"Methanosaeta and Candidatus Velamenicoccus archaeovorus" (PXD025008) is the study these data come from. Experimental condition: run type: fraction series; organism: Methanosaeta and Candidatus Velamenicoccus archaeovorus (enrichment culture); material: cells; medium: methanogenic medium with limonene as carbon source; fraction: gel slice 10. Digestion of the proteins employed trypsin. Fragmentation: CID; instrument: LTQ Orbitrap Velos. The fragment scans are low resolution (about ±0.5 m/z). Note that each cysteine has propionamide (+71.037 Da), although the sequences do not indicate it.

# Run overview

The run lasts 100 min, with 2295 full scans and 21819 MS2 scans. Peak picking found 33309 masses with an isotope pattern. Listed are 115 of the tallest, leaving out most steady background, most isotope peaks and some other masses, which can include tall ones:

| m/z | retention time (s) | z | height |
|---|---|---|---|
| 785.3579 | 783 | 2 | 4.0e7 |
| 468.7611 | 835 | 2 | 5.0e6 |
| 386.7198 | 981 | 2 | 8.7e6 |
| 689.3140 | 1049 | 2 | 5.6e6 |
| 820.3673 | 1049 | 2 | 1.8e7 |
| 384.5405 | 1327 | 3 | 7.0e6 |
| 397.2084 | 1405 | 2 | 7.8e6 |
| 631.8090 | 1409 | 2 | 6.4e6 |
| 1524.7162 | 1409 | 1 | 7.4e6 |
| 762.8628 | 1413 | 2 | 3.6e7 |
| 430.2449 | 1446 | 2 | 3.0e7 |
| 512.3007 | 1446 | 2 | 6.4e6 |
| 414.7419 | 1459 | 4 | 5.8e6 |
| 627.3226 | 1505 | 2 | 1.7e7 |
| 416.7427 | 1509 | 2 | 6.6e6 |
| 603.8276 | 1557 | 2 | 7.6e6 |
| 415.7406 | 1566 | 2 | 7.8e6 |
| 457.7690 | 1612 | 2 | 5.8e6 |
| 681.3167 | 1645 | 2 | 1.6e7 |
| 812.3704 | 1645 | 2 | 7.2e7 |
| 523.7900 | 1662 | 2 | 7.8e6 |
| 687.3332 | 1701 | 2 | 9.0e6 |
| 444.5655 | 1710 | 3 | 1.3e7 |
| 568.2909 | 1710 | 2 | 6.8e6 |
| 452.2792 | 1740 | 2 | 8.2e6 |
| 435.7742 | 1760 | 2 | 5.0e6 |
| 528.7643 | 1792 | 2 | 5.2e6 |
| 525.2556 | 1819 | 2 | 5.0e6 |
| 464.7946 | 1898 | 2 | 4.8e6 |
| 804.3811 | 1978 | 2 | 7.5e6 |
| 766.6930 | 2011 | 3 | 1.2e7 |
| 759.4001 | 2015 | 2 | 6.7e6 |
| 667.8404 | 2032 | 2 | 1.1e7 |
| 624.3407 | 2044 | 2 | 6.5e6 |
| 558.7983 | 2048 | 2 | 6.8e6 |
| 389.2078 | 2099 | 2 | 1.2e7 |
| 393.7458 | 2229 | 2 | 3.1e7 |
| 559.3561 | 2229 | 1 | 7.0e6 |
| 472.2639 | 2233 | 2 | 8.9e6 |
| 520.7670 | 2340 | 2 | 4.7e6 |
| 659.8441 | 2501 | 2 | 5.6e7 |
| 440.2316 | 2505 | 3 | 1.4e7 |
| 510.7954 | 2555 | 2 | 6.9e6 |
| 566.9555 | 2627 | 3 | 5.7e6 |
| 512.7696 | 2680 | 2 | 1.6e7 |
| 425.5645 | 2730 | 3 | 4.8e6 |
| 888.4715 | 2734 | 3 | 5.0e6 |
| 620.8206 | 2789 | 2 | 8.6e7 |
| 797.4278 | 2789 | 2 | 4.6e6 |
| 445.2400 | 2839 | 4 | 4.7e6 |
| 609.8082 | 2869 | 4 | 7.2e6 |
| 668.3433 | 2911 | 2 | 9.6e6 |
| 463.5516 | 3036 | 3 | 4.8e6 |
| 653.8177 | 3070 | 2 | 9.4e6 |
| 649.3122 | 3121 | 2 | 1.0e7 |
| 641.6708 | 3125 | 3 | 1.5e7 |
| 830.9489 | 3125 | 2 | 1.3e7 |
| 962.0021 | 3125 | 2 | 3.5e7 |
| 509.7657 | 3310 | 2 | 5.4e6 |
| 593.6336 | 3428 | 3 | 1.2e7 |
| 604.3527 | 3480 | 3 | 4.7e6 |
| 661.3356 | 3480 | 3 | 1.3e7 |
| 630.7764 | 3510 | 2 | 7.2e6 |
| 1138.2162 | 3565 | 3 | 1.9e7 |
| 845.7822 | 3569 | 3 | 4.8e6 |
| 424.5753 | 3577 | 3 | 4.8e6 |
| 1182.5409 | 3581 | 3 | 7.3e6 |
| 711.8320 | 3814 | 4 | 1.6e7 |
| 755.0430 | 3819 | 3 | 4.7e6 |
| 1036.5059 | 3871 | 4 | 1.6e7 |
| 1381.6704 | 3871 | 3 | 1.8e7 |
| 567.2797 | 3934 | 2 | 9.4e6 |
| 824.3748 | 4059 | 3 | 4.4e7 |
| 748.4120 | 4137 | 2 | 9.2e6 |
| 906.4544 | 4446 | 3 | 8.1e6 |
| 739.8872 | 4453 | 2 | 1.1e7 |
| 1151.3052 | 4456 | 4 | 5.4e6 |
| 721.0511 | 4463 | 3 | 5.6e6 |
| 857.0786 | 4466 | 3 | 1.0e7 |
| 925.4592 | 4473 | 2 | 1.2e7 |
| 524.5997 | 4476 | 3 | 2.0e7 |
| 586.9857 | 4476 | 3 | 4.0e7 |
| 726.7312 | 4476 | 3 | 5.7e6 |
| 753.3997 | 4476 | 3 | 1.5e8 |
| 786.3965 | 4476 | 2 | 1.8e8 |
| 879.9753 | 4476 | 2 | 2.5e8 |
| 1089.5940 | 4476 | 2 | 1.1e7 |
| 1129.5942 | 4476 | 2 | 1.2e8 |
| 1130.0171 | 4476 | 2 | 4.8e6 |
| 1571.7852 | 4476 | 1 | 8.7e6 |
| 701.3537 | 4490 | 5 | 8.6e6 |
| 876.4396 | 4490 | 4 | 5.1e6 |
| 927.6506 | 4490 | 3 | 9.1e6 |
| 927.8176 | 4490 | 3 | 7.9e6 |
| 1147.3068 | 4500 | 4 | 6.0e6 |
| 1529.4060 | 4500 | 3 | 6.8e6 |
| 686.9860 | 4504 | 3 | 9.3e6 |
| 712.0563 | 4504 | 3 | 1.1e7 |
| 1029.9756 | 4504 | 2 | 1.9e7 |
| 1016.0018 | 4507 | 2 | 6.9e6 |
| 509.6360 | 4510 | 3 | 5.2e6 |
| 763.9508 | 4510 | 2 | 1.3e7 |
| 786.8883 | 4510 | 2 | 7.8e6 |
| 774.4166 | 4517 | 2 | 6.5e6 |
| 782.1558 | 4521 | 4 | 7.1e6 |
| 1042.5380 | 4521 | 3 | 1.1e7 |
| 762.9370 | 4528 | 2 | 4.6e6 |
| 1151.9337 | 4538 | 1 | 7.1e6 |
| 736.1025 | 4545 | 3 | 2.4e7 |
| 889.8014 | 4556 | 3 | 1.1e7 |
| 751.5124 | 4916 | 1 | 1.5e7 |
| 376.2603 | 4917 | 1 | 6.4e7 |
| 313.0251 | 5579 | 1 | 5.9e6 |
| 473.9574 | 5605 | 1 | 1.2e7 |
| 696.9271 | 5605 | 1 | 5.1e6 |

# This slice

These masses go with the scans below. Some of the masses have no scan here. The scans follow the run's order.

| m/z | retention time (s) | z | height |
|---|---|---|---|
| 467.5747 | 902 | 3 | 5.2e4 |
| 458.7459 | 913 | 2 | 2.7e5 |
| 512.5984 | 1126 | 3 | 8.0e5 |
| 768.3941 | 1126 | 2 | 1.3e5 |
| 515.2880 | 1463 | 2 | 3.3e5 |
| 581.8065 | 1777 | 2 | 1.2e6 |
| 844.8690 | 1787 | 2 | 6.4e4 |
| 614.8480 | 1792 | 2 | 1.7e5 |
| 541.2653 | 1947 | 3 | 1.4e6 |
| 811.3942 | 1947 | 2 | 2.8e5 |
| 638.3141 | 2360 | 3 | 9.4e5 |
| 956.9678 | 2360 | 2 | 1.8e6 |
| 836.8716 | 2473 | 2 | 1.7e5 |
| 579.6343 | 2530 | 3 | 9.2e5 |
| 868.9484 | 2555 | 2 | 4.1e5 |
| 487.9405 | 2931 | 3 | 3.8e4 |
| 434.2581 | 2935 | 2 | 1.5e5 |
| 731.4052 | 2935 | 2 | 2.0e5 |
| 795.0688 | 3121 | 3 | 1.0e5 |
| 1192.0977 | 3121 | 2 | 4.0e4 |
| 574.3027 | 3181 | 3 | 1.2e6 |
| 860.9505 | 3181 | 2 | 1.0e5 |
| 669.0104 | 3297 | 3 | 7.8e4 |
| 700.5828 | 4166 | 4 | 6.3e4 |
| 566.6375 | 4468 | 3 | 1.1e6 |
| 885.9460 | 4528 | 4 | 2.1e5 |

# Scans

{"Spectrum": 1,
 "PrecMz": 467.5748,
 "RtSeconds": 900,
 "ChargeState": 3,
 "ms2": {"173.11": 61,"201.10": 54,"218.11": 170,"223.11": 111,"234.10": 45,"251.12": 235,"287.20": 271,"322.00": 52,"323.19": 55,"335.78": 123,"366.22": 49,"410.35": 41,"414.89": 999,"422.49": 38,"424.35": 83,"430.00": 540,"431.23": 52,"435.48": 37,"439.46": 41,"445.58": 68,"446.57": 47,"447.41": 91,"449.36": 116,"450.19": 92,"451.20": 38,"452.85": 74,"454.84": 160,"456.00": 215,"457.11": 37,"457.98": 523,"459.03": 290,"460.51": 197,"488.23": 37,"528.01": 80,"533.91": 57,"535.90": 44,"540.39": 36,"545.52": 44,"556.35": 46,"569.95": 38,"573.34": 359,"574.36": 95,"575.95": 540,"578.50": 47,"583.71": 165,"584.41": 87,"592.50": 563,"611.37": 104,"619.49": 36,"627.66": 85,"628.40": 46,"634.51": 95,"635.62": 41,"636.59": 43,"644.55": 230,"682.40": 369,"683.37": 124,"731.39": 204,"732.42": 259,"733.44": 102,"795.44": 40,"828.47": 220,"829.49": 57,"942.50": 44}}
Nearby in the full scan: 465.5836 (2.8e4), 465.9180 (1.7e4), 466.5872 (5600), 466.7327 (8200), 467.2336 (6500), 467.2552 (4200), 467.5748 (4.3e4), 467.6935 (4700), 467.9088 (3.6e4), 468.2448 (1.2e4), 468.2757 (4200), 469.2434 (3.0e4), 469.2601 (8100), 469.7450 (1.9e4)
Ion assignments: y2 +AK at 218.11, y6 at 731.39, y6²⁺ at 366.22, y7 +P at 828.47, y7²⁺ at 414.89, y8 +N at 942.50, y9²⁺ +H at 540.39, y10²⁺ +A at 575.95, y11²⁺ +H at 644.55, y11³⁺ at 430.00, b2 +IH at 251.12, b5 +AHN at 573.34, b5²⁺ at 287.20, b6²⁺ +P at 335.78, b9²⁺ +PCL at 528.01, b10²⁺ +E at 592.50, b11²⁺ +A at 627.66, y2-NH3 at 201.10, b5-NH3 at 556.35, a2 at 223.11, b5 iso1 at 574.36, y7 iso1 at 829.49
Call: IHAHNPPCLEAK
Match confidence: 99%

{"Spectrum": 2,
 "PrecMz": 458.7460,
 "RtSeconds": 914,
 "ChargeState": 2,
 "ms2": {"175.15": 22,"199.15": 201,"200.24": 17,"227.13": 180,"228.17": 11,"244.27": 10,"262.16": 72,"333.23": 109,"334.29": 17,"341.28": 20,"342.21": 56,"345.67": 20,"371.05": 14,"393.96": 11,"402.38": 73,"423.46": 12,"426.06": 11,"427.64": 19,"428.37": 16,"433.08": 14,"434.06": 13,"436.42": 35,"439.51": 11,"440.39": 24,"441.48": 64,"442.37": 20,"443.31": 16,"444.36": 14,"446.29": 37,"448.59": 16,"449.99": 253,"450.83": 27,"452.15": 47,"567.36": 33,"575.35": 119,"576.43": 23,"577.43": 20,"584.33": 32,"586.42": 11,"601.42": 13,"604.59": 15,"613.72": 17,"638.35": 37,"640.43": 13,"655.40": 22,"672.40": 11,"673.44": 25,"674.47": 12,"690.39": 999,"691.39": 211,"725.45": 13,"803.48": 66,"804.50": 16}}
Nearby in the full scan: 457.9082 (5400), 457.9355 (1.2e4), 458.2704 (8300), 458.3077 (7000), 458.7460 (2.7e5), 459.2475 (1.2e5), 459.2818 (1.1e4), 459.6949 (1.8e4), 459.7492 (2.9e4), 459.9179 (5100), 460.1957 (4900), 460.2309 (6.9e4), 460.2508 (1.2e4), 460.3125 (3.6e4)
Ion assignments: y1 +R at 175.15, y2 +S at 262.16, y3 +A at 333.23, y5 +NQ at 575.35, y6 +D at 690.39, y6²⁺ at 345.67, y7 +L at 803.48, y7²⁺ at 402.38, b2 +LL at 227.13, b3 +D at 342.21, b5 +NQ at 584.33, b6 +A at 655.40, b5-NH3 at 567.36, b6-NH3 at 638.35, a2 at 199.15, precursor-H2O²⁺ at 449.99, y5 iso1 at 576.43, y6 iso1 at 691.39, y7 iso1 at 804.50
Call: LLDNQASR
Match confidence: 99%

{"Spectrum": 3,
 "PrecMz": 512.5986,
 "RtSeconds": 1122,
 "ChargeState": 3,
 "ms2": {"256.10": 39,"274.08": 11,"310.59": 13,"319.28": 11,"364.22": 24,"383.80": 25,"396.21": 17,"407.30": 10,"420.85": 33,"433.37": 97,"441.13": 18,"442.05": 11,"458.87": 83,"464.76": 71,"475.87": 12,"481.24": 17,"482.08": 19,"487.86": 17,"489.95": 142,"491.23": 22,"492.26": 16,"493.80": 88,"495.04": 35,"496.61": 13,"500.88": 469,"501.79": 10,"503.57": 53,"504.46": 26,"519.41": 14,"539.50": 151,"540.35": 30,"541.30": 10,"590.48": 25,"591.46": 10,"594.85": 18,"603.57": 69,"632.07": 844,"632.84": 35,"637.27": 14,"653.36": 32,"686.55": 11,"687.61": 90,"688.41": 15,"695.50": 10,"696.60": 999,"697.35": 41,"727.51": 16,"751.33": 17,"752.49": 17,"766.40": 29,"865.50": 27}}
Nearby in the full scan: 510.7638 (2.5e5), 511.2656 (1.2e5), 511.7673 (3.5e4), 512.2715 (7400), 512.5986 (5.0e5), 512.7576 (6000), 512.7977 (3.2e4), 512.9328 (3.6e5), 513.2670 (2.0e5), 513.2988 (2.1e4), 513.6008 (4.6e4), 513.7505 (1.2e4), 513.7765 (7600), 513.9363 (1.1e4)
Ion assignments: y6 at 766.40, y6²⁺ at 383.80, y7 +V at 865.50, y7²⁺ at 433.37, y8²⁺ +I at 489.95, y9²⁺ +V at 539.50, y10²⁺ +Q at 603.57, y11²⁺ +G at 632.07, y12²⁺ +E at 696.60, y12³⁺ at 464.76, y13³⁺ +S at 493.80, y4-H2O at 491.23, y12-H2O²⁺ at 687.61, b3-H2O at 256.10, b7-H2O at 653.36, y12-H2O³⁺ or b5 at 458.87
Call: GSEGQVIVEQPQHK
Match confidence: 99%

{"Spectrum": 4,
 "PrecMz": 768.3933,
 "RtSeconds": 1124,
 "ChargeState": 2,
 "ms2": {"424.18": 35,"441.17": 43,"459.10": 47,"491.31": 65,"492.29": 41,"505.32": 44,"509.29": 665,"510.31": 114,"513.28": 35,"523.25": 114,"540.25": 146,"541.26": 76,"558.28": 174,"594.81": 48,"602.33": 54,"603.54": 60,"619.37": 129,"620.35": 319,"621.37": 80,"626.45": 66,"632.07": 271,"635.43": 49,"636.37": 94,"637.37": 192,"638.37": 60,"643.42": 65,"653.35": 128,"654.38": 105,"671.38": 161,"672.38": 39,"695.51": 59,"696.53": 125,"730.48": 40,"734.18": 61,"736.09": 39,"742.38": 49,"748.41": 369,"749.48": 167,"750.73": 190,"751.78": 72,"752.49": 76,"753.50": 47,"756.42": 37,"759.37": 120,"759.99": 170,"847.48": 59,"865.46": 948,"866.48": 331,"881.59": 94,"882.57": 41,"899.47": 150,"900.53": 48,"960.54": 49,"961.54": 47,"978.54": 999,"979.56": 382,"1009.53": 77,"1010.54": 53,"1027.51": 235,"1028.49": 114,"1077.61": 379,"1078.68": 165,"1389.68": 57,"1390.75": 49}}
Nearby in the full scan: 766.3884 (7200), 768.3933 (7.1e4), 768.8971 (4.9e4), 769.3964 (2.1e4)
Same neutral mass as scan 3, in a different charge state and at about the same time. Recurring here: that scan's y7, y10²⁺, y11²⁺ and y12²⁺.
Ion assignments: y4 at 509.29, y5 +Q at 637.37, y7 +VE at 865.46, y8 +I at 978.54, y9 +V at 1077.61, y10²⁺ +Q at 603.54, y11²⁺ +G at 632.07, y12²⁺ +E at 696.53, b5 at 459.10, b6 +V at 558.28, b7 +I at 671.38, b9 +VE at 899.47, b10 +Q at 1027.51, b13 +PQH at 1389.68, y4-H2O at 491.31, y5-H2O at 619.37, y5-NH3 at 620.35, y6-H2O at 748.41, y7-H2O at 847.48, y8-H2O at 960.54, b5-H2O at 441.17, b6-H2O at 540.25, b7-H2O at 653.35, b8-H2O at 752.49, b10-H2O at 1009.53, a7 at 643.42, a8 at 742.38, precursor-H2O²⁺ at 759.37, y4 iso1 at 510.31, y5-NH3 iso1 at 621.37, y5 iso1 at 638.37, b7 iso1 at 672.38, y6-H2O iso1 at 749.48, y7 iso1 at 866.48, b9 iso1 at 900.53, y8 iso1 at 979.56, b10 iso1 at 1028.49, y9 iso1 at 1078.68, b13 iso1 at 1390.75
Call: GSEGQVIVEQPQHK
Match confidence: 99%

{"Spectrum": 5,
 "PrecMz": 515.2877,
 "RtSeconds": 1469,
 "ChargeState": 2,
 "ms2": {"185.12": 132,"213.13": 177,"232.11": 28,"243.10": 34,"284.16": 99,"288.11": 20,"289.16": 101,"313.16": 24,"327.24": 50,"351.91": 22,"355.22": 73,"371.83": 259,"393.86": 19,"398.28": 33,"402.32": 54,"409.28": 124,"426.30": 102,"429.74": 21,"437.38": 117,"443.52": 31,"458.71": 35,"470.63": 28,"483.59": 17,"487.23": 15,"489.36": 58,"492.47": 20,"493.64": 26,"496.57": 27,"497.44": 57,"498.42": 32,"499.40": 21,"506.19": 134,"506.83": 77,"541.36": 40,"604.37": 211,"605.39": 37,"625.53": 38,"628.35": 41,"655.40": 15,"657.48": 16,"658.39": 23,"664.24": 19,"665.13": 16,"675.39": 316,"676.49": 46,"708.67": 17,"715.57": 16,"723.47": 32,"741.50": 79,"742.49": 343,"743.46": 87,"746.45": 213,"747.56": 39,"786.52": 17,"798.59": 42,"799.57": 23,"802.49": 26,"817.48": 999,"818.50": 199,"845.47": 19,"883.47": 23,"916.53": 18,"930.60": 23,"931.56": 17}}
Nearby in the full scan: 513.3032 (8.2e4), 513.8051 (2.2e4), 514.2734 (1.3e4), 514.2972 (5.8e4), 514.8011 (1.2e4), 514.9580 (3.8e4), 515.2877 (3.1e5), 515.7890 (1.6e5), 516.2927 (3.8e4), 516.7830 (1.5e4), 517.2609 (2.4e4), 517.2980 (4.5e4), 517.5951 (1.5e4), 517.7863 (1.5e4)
Ion assignments: y2 +GR at 232.11, y3 +G at 289.16, y4 +I at 402.32, y5 +S at 489.36, y6 +D at 604.37, y7 +A at 675.39, y8 +A at 746.45, y9 +A at 817.48, y9²⁺ at 409.28, b2 +IV at 213.13, b3 +A at 284.16, b4 +A at 355.22, b5 +A at 426.30, b6 +D at 541.36, b7 +S at 628.35, b8 +I at 741.50, b9 +G at 798.59, y7-NH3 at 658.39, b8-H2O at 723.47, a2 at 185.12, a4 at 327.24, precursor-H2O²⁺ at 506.19, y6 iso1 at 605.39, y7 iso1 at 676.49, y8 iso1 at 747.56, b9 iso1 at 799.57, y9 iso1 at 818.50
Call: IVAAADSIGGR
Match confidence: 99%

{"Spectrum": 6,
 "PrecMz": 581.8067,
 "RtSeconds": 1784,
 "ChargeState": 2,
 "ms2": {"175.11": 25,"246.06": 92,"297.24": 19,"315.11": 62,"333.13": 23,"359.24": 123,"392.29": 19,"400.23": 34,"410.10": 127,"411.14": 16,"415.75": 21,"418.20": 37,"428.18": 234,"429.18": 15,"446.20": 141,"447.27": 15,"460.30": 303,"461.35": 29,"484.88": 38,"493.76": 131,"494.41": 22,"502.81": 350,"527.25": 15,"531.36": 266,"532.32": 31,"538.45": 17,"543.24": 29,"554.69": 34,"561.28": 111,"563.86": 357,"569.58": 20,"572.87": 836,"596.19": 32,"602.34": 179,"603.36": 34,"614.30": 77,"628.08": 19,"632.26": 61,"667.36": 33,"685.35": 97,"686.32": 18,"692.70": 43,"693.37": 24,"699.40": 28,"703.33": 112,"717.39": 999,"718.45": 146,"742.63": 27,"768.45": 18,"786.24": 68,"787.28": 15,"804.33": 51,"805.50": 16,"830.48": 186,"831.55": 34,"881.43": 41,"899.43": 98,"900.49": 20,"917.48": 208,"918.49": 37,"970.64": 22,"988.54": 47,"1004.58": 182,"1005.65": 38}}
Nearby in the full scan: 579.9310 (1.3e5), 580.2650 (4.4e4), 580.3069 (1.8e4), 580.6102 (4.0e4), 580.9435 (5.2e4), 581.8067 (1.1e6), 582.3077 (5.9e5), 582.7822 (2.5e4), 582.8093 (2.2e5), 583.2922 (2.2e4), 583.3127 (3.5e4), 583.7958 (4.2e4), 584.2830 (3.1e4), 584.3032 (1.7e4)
Ion assignments: y1 +R at 175.11, y3 +LA at 359.24, y4 +T at 460.30, y5 +A at 531.36, y6 +A at 602.34, y7 +D at 717.39, y8 +I at 830.48, y8²⁺ at 415.75, y10 +SS at 1004.58, y10²⁺ at 502.81, b4 at 333.13, b5 +I at 446.20, b6 +D at 561.28, b7 +A at 632.26, b8 +A at 703.33, b9 +T at 804.33, b11 +LA at 988.54, y7-H2O at 699.40, y10-H2O²⁺ at 493.76, b4-H2O at 315.11, b5-H2O at 428.18, b6-H2O at 543.24, b7-H2O at 614.30, b8-H2O at 685.35, b10-H2O at 899.43, a5 at 418.20, b3 or y2 at 246.06, y9 or b10 at 917.48, precursor-H2O²⁺ at 572.87, b5-H2O iso1 at 429.18, b5 iso1 at 447.27, y4 iso1 at 461.35, y5 iso1 at 532.32, y6 iso1 at 603.36, y7 iso1 at 718.45, b9 iso1 at 805.50, y8 iso1 at 831.55, y10 iso1 at 1005.65
Call: SASSIDAATLAR
Match confidence: 99%

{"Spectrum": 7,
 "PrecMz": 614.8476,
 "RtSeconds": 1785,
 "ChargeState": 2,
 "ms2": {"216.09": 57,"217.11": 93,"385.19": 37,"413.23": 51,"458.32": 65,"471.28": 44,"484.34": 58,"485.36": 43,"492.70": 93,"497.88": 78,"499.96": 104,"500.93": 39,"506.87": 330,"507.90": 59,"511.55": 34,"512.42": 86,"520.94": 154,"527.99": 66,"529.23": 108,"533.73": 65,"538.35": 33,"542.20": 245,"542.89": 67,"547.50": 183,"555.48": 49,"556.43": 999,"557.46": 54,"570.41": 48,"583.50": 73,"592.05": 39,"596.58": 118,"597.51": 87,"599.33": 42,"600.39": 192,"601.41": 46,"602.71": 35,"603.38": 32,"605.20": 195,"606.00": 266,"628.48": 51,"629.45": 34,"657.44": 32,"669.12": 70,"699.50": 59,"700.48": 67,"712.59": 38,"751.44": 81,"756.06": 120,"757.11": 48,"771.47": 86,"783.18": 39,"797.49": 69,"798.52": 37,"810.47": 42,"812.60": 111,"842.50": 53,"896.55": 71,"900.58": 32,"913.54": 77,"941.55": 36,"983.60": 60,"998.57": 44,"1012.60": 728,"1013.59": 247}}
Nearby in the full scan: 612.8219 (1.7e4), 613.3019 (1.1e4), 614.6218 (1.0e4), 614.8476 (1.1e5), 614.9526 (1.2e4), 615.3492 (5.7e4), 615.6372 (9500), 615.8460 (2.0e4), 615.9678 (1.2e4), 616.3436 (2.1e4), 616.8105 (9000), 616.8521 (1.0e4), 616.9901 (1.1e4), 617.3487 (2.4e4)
Ion assignments: y2 +VV at 217.11, y8 at 700.48, y9 +A at 771.47, y10 +E at 900.58, y11 +I at 1013.59, b2 +SK at 216.09, b4 +IE at 458.32, b5 +A at 529.23, b6 +A at 600.39, b7 +G at 657.44, b9 +GQ at 842.50, b10 +A at 913.54, b11 +V at 1012.60, b11²⁺ at 506.87, b12²⁺ +V at 556.43, b5-NH3 at 512.42, b10-NH3 at 896.55, precursor-H2O²⁺ at 606.00, b6 iso1 at 601.41
Call: SKIEAAGGQAVVV
Match confidence: 99%

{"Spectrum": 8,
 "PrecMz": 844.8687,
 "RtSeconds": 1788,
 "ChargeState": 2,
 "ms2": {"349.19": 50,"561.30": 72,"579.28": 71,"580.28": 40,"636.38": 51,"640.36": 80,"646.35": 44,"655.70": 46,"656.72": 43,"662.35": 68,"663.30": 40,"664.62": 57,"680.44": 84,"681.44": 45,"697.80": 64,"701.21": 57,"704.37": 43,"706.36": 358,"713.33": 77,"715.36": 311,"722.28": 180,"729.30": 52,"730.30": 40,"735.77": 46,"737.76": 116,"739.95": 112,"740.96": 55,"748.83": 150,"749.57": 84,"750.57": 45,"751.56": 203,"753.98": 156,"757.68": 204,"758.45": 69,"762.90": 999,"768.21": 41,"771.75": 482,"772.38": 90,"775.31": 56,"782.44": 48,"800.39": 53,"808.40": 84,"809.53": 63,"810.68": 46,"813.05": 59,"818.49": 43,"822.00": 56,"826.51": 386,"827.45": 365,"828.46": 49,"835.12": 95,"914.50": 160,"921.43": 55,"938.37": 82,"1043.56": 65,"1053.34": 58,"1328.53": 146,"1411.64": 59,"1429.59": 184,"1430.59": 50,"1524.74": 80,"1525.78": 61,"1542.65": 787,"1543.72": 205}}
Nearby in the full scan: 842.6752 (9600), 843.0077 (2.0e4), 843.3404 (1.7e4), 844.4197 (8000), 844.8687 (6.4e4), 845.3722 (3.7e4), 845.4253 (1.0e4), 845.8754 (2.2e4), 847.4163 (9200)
Ion assignments: y5 at 636.38, y6 +D at 751.56, y7 +Y at 914.50, y8 +E at 1043.56, y12²⁺ at 737.76, b6 at 646.35, b7 +E at 775.31, b8 +Y at 938.37, b9 +D at 1053.34, b11 +KM[+15.9949] at 1328.53, b12 +T at 1429.59, b12²⁺ at 715.36, b13 +I at 1542.65, b13²⁺ at 771.75, b8-NH3 at 921.43, b12-H2O at 1411.64, b12-H2O²⁺ at 706.36, b13-H2O at 1524.74, b13-H2O²⁺ at 762.90, b12 iso1 at 1430.59, b13 iso1 at 1543.72
Call: DVSENTEYDKM[+15.9949]TIQ
Match confidence: 99%

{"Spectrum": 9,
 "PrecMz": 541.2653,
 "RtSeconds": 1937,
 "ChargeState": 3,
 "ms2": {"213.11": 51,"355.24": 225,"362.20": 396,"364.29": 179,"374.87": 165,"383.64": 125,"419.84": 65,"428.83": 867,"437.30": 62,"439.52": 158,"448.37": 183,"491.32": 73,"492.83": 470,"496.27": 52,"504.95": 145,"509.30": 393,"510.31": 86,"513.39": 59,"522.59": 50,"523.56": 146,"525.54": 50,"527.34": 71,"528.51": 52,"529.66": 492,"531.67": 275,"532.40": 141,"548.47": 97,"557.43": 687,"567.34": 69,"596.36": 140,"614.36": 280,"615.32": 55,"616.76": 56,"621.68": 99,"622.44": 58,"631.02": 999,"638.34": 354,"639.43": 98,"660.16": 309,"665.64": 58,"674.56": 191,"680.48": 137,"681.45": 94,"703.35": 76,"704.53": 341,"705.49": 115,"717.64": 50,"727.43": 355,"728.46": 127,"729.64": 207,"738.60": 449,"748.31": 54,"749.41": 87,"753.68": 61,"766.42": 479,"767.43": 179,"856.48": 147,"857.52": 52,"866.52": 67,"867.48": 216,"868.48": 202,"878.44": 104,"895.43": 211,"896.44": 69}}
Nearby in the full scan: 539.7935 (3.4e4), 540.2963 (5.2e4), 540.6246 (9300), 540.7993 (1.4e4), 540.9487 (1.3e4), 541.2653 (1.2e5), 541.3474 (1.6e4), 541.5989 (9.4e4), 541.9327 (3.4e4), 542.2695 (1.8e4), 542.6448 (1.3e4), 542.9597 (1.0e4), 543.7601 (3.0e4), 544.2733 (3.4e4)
Ion assignments: y3 +SQK at 362.20, y4 +F at 509.30, y5 +E at 638.34, y6 +Q at 766.42, y7 +E at 895.43, y7²⁺ at 448.37, y8²⁺ +L at 504.95, b5 at 527.34, b6 +S at 614.36, b7 +L at 727.43, b7²⁺ at 364.29, b8 +E at 856.48, b8²⁺ at 428.83, b9²⁺ +Q at 492.83, b10²⁺ +E at 557.43, b11²⁺ +F at 631.02, b12²⁺ +S at 674.56, b13²⁺ +Q at 738.60, y4-H2O at 491.32, y6-H2O at 748.31, y6-NH3 at 749.41, y7-NH3 at 878.44, b6-H2O at 596.36, b7-H2O²⁺ at 355.24, b8-H2O²⁺ at 419.84, y9²⁺ or b10-H2O²⁺ at 548.47, y4 iso1 at 510.31, b6 iso1 at 615.32, y5 iso1 at 639.43, b7 iso1 at 728.46, y6 iso1 at 767.43, b8 iso1 at 857.52, y7 iso1 at 896.44
Call: RPSDASLEQEFSQK
Match confidence: 99%

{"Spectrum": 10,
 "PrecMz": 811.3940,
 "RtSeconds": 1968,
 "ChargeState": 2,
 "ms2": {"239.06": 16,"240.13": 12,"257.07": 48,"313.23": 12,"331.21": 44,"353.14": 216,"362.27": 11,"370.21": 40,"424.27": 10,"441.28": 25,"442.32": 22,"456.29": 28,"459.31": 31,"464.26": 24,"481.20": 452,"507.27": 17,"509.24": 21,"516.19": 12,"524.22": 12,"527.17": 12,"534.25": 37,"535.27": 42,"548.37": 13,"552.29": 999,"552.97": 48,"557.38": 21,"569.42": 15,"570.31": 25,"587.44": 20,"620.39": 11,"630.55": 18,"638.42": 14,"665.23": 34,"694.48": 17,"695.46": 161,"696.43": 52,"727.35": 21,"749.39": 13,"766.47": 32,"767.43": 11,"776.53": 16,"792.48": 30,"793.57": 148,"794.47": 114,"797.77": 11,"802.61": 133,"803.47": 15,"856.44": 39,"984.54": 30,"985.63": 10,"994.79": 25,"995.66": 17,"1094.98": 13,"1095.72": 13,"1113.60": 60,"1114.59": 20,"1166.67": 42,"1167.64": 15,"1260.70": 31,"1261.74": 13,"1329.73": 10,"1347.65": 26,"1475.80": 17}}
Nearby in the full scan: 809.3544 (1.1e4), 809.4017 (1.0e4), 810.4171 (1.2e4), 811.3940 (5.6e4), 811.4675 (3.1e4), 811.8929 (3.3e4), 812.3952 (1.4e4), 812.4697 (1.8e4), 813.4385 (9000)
Same neutral mass as scan 9, in a different charge state. Recurring here: that scan's b7, b8, b10²⁺, y3, y5 and y6.
Ion assignments: y3 +SQK at 362.27, y5 +EF at 638.42, y6 +Q at 766.47, y10 at 1166.67, b4 at 456.29, b7 +ASL at 727.35, b8 +E at 856.44, b9 +Q at 984.54, b10 +E at 1113.60, b10²⁺ at 557.38, b11 +F at 1260.70, b12 +S at 1347.65, precursor-H2O²⁺ at 802.61, y6 iso1 at 767.43, b9 iso1 at 985.63, b10 iso1 at 1114.59, y10 iso1 at 1167.64, b11 iso1 at 1261.74
Call: RPSDASLEQEFSQK
Match confidence: 90%

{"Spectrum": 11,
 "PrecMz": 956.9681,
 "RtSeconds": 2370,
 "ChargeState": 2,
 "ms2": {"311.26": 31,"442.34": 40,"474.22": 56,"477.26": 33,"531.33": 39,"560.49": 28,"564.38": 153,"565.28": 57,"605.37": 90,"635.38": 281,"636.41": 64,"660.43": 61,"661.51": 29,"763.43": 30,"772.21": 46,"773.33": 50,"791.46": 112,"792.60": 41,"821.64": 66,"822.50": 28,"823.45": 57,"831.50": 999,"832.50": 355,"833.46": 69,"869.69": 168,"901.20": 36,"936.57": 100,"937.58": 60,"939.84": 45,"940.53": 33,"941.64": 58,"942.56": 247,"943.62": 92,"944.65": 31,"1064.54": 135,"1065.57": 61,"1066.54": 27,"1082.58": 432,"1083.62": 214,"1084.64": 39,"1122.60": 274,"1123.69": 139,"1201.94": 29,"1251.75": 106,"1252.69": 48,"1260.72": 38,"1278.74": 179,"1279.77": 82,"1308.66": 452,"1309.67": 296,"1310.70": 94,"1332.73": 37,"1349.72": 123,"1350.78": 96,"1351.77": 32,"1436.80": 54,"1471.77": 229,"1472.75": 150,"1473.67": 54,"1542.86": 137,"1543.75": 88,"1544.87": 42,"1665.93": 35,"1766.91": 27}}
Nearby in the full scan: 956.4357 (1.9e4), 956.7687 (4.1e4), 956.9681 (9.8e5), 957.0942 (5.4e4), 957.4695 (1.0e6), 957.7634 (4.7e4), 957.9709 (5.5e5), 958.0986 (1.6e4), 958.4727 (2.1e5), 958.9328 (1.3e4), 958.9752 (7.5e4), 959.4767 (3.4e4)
Ion assignments: y4 at 477.26, y5 +S at 564.38, y6 +A at 635.38, y8 +PV at 831.50, y10 +YQ at 1122.60, y11 +E at 1251.75, y12 +G at 1308.66, y13 +Y at 1471.77, y14 +A at 1542.86, y15²⁺ +V at 821.64, b5 at 442.34, b6 +Y at 605.37, b8 +GE at 791.46, b10 +YQ at 1082.58, b12 +PV at 1278.74, b13 +A at 1349.72, b14 +S at 1436.80, b16 +ND at 1665.93, b17 +T at 1766.91, y9-H2O at 941.64, y9-NH3 at 942.56, b8-H2O at 773.33, b9-H2O at 936.57, b10-H2O at 1064.54, b12-H2O at 1260.72, b13-NH3 at 1332.73, a8 at 763.43, y5 iso1 at 565.28, y6 iso1 at 636.41, b8 iso1 at 792.60, y8 iso1 at 832.50, b9-H2O iso1 at 937.58, y9-NH3 iso1 at 943.62, b10 iso1 at 1083.62, y10 iso1 at 1123.69, y11 iso1 at 1252.69, b12 iso1 at 1279.77, y12 iso1 at 1309.67, b13 iso1 at 1350.78, y13 iso1 at 1472.75, y14 iso1 at 1543.75
Call: LSAVAYGEYQPVASNDTK
Match confidence: 99%

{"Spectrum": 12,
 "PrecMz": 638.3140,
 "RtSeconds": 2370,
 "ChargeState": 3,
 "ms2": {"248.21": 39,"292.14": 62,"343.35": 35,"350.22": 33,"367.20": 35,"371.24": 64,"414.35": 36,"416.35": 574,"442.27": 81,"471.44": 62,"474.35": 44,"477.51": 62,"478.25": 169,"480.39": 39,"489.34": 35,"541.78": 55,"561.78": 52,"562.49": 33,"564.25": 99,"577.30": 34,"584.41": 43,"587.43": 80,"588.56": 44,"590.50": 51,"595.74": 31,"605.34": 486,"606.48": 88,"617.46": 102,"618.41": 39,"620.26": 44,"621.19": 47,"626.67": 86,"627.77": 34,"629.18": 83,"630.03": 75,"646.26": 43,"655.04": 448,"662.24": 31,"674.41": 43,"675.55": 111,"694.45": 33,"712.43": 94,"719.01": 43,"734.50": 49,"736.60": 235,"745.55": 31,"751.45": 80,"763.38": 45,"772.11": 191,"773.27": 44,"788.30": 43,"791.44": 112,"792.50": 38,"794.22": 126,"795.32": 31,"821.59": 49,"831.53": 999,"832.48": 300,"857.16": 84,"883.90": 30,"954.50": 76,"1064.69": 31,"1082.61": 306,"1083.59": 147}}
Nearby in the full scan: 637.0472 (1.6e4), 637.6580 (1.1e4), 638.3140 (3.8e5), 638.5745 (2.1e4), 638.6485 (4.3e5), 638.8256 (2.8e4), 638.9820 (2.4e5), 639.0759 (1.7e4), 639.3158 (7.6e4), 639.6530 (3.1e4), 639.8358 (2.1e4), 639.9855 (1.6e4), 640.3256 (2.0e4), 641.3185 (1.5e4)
The same neutral mass as scan 11, in a different charge state and at about the same time. Recurring here: that scan's b5, b6, b8, b10, y5, y8 and y15²⁺.
Ion assignments: y2 +TK at 248.21, y5 +SND at 564.25, y7 +VA at 734.50, y8 +P at 831.53, y8²⁺ at 416.35, y9²⁺ +Q at 480.39, y10²⁺ +Y at 561.78, y11²⁺ +E at 626.67, y12²⁺ +G at 655.04, y13²⁺ +Y at 736.60, y14²⁺ +A at 772.11, y15²⁺ +V at 821.59, y16²⁺ +A at 857.16, b4 at 371.24, b5 +A at 442.27, b6 +Y at 605.34, b8 +GE at 791.44, b9 +Y at 954.50, b10 +Q at 1082.61, b10²⁺ at 541.78, b11²⁺ +P at 590.50, b13²⁺ +VA at 675.55, b14²⁺ +S at 719.01, b17²⁺ +NDT at 883.90, b6-H2O at 587.43, a5 at 414.35, y11-H2O²⁺ or y6-H2O at 617.46, b6 iso1 at 606.48, b8 iso1 at 792.50, y8 iso1 at 832.48, b10 iso1 at 1083.59
Call: LSAVAYGEYQPVASNDTK
Match confidence: 99%

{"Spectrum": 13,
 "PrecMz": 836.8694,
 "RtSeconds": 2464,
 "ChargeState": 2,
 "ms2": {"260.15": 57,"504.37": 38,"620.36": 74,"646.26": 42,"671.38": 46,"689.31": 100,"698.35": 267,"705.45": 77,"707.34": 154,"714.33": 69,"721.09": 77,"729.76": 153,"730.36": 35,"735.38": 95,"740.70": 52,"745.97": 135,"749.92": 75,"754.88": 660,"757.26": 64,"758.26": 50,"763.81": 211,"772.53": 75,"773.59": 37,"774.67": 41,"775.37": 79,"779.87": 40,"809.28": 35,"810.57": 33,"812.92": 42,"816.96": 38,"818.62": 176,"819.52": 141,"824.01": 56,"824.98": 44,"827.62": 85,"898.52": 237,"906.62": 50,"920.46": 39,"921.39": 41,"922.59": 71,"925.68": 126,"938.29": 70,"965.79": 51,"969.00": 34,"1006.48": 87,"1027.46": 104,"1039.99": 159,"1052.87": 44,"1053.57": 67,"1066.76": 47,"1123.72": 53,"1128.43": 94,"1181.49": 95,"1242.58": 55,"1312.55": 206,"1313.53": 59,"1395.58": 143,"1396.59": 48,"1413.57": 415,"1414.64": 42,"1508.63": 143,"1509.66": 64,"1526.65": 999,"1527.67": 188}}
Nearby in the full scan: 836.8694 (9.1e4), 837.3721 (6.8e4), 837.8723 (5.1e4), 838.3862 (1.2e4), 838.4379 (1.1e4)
Against scan 8, this peptide measures about 16.00 Da lighter. Shared peaks include scan 8's b6, b7 and b8. Moved by the same mass, divided by the ion's charge: that scan's b11 to 1312.55, b12 to 1413.57, b12²⁺ to 707.34, b13 to 1526.65, b13²⁺ to 763.81.
Ion assignments: y2 +IQ at 260.15, y5 +KMT at 620.36, y6 +D at 735.38, y7 +Y at 898.52, y8 +E at 1027.46, y9 +T at 1128.43, y10 +N at 1242.58, y12²⁺ +SE at 729.76, b6 at 646.26, b7 +E at 775.37, b8 +Y at 938.29, b10 +DK at 1181.49, b11 +M at 1312.55, b12 +T at 1413.57, b12²⁺ at 707.34, b13 +I at 1526.65, b13²⁺ at 763.81, b7-H2O at 757.26, b8-H2O at 920.46, b8-NH3 at 921.39, b12-H2O at 1395.58, b12-H2O²⁺ at 698.35, b13-H2O at 1508.63, b13-H2O²⁺ at 754.88, precursor-H2O²⁺ at 827.62, b11 iso1 at 1313.53, b12 iso1 at 1414.64, b13 iso1 at 1527.67
Call: DVSENTEYDKMTIQ
Match confidence: 99%

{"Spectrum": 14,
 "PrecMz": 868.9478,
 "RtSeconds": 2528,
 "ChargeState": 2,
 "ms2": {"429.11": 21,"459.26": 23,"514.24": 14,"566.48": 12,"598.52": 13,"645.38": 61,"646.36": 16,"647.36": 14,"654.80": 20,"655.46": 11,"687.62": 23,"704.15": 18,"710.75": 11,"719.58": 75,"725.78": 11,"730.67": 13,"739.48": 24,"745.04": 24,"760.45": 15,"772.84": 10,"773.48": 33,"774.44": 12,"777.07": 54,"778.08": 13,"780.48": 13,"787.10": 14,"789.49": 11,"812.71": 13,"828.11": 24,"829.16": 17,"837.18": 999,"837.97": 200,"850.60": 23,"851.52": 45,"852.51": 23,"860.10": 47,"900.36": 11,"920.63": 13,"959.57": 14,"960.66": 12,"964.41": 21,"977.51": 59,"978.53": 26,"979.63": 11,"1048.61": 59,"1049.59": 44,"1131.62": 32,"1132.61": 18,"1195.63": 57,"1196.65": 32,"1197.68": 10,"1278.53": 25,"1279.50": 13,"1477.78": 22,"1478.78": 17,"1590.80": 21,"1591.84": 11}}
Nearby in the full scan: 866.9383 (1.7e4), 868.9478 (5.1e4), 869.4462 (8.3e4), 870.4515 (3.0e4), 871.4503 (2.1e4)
Ion assignments: y5 at 459.26, y7 +GE at 645.38, y8 +K at 773.48, y10 +GF at 977.51, y11 +A at 1048.61, y12 +M[+15.9949] at 1195.63, y14²⁺ +EI at 719.58, y15²⁺ +D at 777.07, b4 at 429.11, b9 at 964.41, b12 +KGE at 1278.53, b15 +GAA at 1477.78, b15²⁺ at 739.48, b16 +I at 1590.80, b11-H2O at 1131.62, precursor-H2O²⁺ at 860.10, y7 iso1 at 646.36, y8 iso1 at 774.44, y10 iso1 at 978.53, y11 iso1 at 1049.59, y12 iso1 at 1196.65, b12 iso1 at 1279.50, b15 iso1 at 1478.78, b16 iso1 at 1591.84
Call: LADEIM[+15.9949]AGFKGEGAAIK
Match confidence: 99%

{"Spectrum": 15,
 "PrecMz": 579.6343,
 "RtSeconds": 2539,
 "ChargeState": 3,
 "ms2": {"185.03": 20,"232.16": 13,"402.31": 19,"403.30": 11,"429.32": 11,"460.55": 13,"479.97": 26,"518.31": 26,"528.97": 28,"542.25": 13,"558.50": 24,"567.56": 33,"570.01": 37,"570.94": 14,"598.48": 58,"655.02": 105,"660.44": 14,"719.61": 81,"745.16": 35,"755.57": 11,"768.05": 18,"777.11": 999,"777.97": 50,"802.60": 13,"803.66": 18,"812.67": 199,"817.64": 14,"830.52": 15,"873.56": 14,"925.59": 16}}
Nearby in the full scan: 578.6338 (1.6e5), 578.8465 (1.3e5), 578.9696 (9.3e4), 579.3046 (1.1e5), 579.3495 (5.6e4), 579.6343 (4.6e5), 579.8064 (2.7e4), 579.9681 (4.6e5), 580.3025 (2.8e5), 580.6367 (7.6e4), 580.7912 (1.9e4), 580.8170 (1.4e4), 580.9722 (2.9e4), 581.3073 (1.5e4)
Ion assignments: y12²⁺ at 598.48, y13²⁺ +I at 655.02, y14²⁺ +E at 719.61, y14³⁺ at 479.97, y15²⁺ +D at 777.11, y15³⁺ at 518.31, y16²⁺ +A at 812.67
Call: LADEIM[+15.9949]AGFKGEGAAIK
Match confidence: 90%

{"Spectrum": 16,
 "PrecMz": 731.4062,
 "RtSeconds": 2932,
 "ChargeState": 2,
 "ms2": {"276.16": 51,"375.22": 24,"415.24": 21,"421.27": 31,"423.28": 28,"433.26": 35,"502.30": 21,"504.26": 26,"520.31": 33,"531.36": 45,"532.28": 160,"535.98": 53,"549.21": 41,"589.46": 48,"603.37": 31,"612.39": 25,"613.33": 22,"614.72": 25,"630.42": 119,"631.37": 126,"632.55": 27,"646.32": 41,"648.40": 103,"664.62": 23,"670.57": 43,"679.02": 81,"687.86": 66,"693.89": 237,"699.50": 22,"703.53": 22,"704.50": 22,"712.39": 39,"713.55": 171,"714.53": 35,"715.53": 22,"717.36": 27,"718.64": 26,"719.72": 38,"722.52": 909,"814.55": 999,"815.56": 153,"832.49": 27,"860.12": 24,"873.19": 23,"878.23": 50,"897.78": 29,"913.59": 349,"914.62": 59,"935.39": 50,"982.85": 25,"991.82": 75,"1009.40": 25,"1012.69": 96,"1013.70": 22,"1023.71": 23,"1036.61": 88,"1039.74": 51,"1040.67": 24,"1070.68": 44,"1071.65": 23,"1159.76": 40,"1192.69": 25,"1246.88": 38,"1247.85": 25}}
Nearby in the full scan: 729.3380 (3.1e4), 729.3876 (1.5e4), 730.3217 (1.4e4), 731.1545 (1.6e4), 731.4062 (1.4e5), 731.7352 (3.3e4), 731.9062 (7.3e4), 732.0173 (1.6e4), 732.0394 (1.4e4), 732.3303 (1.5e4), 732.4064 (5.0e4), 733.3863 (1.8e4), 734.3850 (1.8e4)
Ion assignments: y2 +TR at 276.16, y3 +V at 375.22, y5 +TL at 589.46, y7 +PQ at 814.55, y8 +V at 913.59, y9 +V at 1012.69, y10 +F at 1159.76, y11 +S at 1246.88, b6 at 648.40, y6-H2O at 699.50, b4-NH3 at 433.26, b5-H2O at 531.36, b5-NH3 at 532.28, b6-H2O at 630.42, b6-NH3 at 631.37, b10-NH3 at 1070.68, precursor-H2O²⁺ at 722.52, b6-NH3 iso1 at 632.55, y7 iso1 at 815.56, y8 iso1 at 914.62, y9 iso1 at 1013.70, b10-NH3 iso1 at 1071.65, y11 iso1 at 1247.85
Call: QSSFVVPQTLVTR
Match confidence: 99%

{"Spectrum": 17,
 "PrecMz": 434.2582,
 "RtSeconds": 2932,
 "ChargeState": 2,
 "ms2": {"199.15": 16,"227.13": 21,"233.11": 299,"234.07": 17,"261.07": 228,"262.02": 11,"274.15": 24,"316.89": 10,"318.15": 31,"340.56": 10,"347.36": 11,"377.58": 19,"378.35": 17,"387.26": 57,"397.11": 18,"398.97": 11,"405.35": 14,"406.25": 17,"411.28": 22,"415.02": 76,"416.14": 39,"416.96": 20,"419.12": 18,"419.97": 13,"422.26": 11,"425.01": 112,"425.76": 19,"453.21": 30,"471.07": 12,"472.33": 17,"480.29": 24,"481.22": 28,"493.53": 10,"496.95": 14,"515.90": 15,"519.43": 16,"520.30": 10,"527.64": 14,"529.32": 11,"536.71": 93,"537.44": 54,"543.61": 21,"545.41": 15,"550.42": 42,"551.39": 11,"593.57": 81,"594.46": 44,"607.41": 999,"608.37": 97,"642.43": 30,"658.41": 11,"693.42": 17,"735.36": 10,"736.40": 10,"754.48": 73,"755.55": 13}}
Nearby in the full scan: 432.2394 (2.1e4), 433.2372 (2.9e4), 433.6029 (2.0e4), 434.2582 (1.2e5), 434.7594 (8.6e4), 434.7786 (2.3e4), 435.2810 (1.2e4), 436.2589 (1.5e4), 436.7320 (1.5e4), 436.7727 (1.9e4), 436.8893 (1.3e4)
Ion assignments: y2 +VR at 274.15, y3 +L at 387.26, y4 +Y at 550.42, y5 +G at 607.41, y6 +F at 754.48, b2 +LF at 261.07, b3 +G at 318.15, b4 +Y at 481.22, a2 at 233.11, a4 at 453.21, precursor-H2O²⁺ at 425.01, y4 iso1 at 551.39, y5 iso1 at 608.37, y6 iso1 at 755.55
Call: LFGYLVR
Match confidence: 99%

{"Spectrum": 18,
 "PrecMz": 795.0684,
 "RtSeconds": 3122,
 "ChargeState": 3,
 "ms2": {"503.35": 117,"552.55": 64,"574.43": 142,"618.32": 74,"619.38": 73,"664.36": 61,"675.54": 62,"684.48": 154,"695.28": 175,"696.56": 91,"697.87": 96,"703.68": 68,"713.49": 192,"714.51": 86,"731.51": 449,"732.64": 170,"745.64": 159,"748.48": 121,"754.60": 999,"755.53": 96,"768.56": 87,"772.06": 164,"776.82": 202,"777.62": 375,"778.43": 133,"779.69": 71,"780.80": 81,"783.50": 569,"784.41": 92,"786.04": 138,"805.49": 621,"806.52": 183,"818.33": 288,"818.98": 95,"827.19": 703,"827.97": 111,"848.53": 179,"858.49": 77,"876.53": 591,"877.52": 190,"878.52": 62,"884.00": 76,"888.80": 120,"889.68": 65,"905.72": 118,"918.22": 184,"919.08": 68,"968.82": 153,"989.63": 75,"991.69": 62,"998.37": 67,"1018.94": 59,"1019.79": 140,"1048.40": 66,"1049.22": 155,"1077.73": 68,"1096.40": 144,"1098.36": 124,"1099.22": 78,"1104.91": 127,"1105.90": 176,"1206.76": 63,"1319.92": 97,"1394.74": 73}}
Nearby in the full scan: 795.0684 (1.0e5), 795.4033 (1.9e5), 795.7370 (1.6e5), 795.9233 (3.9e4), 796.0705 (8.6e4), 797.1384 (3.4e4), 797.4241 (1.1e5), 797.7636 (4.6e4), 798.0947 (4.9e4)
Ion assignments: y4 at 503.35, y5 +A at 574.43, y6 +C at 748.48, y7 +G at 805.49, y8 +A at 876.53, y9 +I at 989.63, y10²⁺ +N at 552.55, y15²⁺ at 827.19, b7 at 618.32, b8 +L at 731.51, b10 +PY at 991.69, b14 at 1394.74, b14²⁺ at 697.87, b15²⁺ +I at 754.60, b18²⁺ +AGC at 905.72, b20²⁺ +AN at 998.37, y8-H2O at 858.49, y17-H2O²⁺ at 918.22, b8-H2O at 713.49, b15-H2O²⁺ at 745.64, b22-H2O²⁺ at 1096.40, b8-H2O iso1 at 714.51, b8 iso1 at 732.64, y7 iso1 at 806.52, y8 iso1 at 877.52
Call: GIGTTTSLPYSTTNIAGCANTLR
Match confidence: 99%

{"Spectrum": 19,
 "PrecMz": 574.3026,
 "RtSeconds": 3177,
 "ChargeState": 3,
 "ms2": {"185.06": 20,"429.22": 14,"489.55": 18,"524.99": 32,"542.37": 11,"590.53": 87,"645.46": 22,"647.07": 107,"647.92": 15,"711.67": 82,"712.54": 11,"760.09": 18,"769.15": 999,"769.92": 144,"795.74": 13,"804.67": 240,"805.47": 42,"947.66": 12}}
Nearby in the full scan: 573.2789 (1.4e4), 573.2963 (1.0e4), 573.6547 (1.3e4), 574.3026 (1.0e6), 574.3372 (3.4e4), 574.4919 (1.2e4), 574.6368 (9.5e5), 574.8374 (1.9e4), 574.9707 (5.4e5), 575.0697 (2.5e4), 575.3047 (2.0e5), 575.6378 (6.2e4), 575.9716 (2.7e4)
Against scan 14, this peptide measures about 16.00 Da lighter. Recurring here: that scan's b4 and y7. Moved by the same mass, divided by the ion's charge: that scan's y14²⁺ to 711.67, y15²⁺ to 769.15.
Ion assignments: y7 at 645.46, y11²⁺ at 524.99, y12²⁺ +M at 590.53, y13²⁺ +I at 647.07, y14²⁺ +E at 711.67, y15²⁺ +D at 769.15, y16²⁺ +A at 804.67, b2 +LA at 185.06, b4 +DE at 429.22, b5 +I at 542.37
Call: LADEIMAGFKGEGAAIK
Match confidence: 99%

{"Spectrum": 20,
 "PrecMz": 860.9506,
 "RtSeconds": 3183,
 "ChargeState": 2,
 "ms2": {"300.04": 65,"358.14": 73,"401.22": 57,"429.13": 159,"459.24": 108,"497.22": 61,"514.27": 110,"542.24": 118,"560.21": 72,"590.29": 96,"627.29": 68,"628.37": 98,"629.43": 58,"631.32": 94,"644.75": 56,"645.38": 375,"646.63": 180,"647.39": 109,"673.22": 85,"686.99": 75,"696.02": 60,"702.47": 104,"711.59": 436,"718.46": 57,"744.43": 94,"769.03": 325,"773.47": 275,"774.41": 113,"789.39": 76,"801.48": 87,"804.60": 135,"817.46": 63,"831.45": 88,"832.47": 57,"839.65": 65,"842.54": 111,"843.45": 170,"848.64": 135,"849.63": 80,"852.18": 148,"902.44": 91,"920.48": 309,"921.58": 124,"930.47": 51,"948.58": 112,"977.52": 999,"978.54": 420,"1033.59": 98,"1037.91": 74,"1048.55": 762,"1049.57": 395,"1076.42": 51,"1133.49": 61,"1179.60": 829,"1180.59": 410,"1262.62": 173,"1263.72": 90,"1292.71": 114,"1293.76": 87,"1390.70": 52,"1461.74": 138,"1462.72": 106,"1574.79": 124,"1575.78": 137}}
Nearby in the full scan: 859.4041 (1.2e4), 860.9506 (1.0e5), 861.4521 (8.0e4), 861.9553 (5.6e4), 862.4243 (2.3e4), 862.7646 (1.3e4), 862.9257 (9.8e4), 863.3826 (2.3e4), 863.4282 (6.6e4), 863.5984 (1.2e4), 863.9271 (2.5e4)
The same neutral mass as scan 19, in a different charge state and at about the same time. Recurring here: that scan's b4, b5, y7, y12²⁺, y14²⁺, y15²⁺ and y16²⁺.
Ion assignments: y5 at 459.24, y7 +GE at 645.38, y8 +K at 773.47, y9 +F at 920.48, y10 +G at 977.52, y11 +A at 1048.55, y12 +M at 1179.60, y12²⁺ at 590.29, y13 +I at 1292.71, y14²⁺ +E at 711.59, y15²⁺ +D at 769.03, y16²⁺ +A at 804.60, b3 +LAD at 300.04, b4 +E at 429.13, b5 +I at 542.24, b6 +M at 673.22, b7 +A at 744.43, b8 +G at 801.48, b9 +F at 948.58, b10 +K at 1076.42, b11 +G at 1133.49, b12 +E at 1262.62, b14 +GA at 1390.70, b14²⁺ at 696.02, b15 +A at 1461.74, b16 +I at 1574.79, y7-H2O at 627.29, y7-NH3 at 628.37, y9-H2O at 902.44, y14-H2O²⁺ at 702.47, b9-H2O at 930.47, a4 at 401.22, a5 at 514.27, precursor-H2O²⁺ at 852.18, y8 iso1 at 774.41, y9 iso1 at 921.58, y10 iso1 at 978.54, y11 iso1 at 1049.57, y12 iso1 at 1180.59, b12 iso1 at 1263.72, y13 iso1 at 1293.76, b15 iso1 at 1462.72, b16 iso1 at 1575.78
Call: LADEIMAGFKGEGAAIK
Match confidence: 99%

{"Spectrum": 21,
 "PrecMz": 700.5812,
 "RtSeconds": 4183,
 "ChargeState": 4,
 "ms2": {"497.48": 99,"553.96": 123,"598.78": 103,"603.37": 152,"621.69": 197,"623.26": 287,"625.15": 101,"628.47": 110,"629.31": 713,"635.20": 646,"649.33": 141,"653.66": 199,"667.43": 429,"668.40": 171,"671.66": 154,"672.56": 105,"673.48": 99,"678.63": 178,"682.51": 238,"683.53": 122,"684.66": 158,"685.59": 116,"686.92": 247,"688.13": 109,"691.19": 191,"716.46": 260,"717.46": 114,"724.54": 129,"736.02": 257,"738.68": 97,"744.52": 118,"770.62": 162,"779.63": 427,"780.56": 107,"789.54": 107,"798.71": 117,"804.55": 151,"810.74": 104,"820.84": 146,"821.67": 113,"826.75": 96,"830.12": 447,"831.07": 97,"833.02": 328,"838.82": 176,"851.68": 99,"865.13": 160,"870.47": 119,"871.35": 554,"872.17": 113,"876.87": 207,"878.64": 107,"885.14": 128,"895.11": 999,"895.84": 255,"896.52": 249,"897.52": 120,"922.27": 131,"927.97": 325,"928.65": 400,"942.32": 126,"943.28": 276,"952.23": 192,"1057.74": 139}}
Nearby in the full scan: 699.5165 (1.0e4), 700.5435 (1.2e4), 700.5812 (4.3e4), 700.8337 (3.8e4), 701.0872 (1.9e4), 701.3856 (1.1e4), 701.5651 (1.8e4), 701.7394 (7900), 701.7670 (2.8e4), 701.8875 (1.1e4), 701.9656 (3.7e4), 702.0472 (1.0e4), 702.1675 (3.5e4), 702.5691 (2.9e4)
Ion assignments: none made
Call: unknown

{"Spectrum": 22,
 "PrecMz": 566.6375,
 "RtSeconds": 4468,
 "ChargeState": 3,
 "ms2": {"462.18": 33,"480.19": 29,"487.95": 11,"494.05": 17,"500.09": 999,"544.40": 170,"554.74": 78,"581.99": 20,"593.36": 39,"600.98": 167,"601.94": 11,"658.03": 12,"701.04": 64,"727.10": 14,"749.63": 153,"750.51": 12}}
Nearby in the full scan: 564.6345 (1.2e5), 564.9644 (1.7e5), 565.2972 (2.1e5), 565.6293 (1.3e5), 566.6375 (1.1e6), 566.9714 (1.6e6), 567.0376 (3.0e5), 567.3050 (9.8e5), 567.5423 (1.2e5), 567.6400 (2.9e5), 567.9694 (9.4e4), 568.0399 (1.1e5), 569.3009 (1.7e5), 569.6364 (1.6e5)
Ion assignments: y9²⁺ at 544.40, y10²⁺ +I at 600.98, y12²⁺ +SL at 701.04, y13²⁺ +P at 749.63, y13³⁺ at 500.09, b5-H2O at 480.19, b6-H2O at 593.36
Call: EAPSLILLDVMMTHK
Match confidence: 90%

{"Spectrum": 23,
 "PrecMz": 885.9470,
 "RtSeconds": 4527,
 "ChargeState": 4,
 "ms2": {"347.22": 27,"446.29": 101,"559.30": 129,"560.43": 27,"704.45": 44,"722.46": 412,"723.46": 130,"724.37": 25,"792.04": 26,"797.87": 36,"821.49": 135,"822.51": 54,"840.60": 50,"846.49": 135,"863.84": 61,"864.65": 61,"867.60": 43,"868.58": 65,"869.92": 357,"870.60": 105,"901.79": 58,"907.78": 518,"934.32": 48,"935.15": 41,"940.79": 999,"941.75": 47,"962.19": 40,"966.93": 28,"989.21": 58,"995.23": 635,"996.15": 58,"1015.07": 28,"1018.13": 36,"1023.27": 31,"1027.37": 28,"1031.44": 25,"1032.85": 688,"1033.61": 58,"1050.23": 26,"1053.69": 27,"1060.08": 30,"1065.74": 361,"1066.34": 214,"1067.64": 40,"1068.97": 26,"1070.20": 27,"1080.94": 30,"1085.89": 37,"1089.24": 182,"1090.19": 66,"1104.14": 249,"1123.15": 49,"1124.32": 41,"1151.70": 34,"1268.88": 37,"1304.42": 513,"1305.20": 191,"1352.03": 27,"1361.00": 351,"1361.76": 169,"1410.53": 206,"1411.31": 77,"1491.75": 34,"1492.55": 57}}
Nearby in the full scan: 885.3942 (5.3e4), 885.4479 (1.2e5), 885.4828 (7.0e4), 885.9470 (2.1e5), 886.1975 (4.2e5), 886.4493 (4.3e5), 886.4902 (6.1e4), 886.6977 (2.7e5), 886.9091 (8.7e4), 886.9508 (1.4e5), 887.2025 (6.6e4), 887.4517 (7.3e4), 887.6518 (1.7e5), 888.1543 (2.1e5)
Ion assignments: y3 +DGR at 347.22, y4 +V at 446.29, y5 +L at 559.30, y6 +Y at 722.46, y7 +V at 821.49, b21²⁺ at 1089.24, b24³⁺ +PFD at 846.49, b25²⁺ +A at 1304.42, b26²⁺ +L at 1361.00, b26³⁺ at 907.78, b27²⁺ +V at 1410.53, b27³⁺ at 940.79, b28²⁺ +Y at 1491.75, b28³⁺ at 995.23, b29³⁺ +L at 1032.85, b30³⁺ +V at 1065.74, b31³⁺ +D at 1104.14, y6-H2O at 704.45, b17²⁺ or b25³⁺ at 869.92, y5 iso1 at 560.43, y6 iso1 at 723.46, y7 iso1 at 822.51
Call: DTGTVTLFAFDKGQGLSEHTAPFDALVYLVDGR
Match confidence: 99%

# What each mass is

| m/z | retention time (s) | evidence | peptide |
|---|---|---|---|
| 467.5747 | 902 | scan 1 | IHAHNPPCLEAK |
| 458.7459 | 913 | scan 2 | LLDNQASR |
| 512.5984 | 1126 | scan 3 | GSEGQVIVEQPQHK |
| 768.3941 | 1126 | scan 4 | GSEGQVIVEQPQHK |
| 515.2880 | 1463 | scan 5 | IVAAADSIGGR |
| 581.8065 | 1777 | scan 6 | SASSIDAATLAR |
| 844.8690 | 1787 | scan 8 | DVSENTEYDKM[+15.9949]TIQ |
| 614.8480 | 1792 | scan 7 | SKIEAAGGQAVVV |
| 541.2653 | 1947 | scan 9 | RPSDASLEQEFSQK |
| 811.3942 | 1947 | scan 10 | RPSDASLEQEFSQK |
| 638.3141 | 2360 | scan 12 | LSAVAYGEYQPVASNDTK |
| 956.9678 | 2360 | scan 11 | LSAVAYGEYQPVASNDTK |
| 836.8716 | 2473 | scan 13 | DVSENTEYDKMTIQ |
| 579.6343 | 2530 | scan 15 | LADEIM[+15.9949]AGFKGEGAAIK |
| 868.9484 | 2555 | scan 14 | LADEIM[+15.9949]AGFKGEGAAIK |
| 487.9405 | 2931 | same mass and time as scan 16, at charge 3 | QSSFVVPQTLVTR |
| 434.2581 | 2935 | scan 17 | LFGYLVR |
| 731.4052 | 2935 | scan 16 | QSSFVVPQTLVTR |
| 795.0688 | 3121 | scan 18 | GIGTTTSLPYSTTNIAGCANTLR |
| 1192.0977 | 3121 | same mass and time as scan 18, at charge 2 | GIGTTTSLPYSTTNIAGCANTLR |
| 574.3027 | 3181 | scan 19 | LADEIMAGFKGEGAAIK |
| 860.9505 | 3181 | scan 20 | LADEIMAGFKGEGAAIK |
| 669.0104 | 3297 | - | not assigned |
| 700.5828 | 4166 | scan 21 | not assigned |
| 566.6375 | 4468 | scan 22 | EAPSLILLDVMMTHK |
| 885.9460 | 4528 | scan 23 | DTGTVTLFAFDKGQGLSEHTAPFDALVYLVDGR |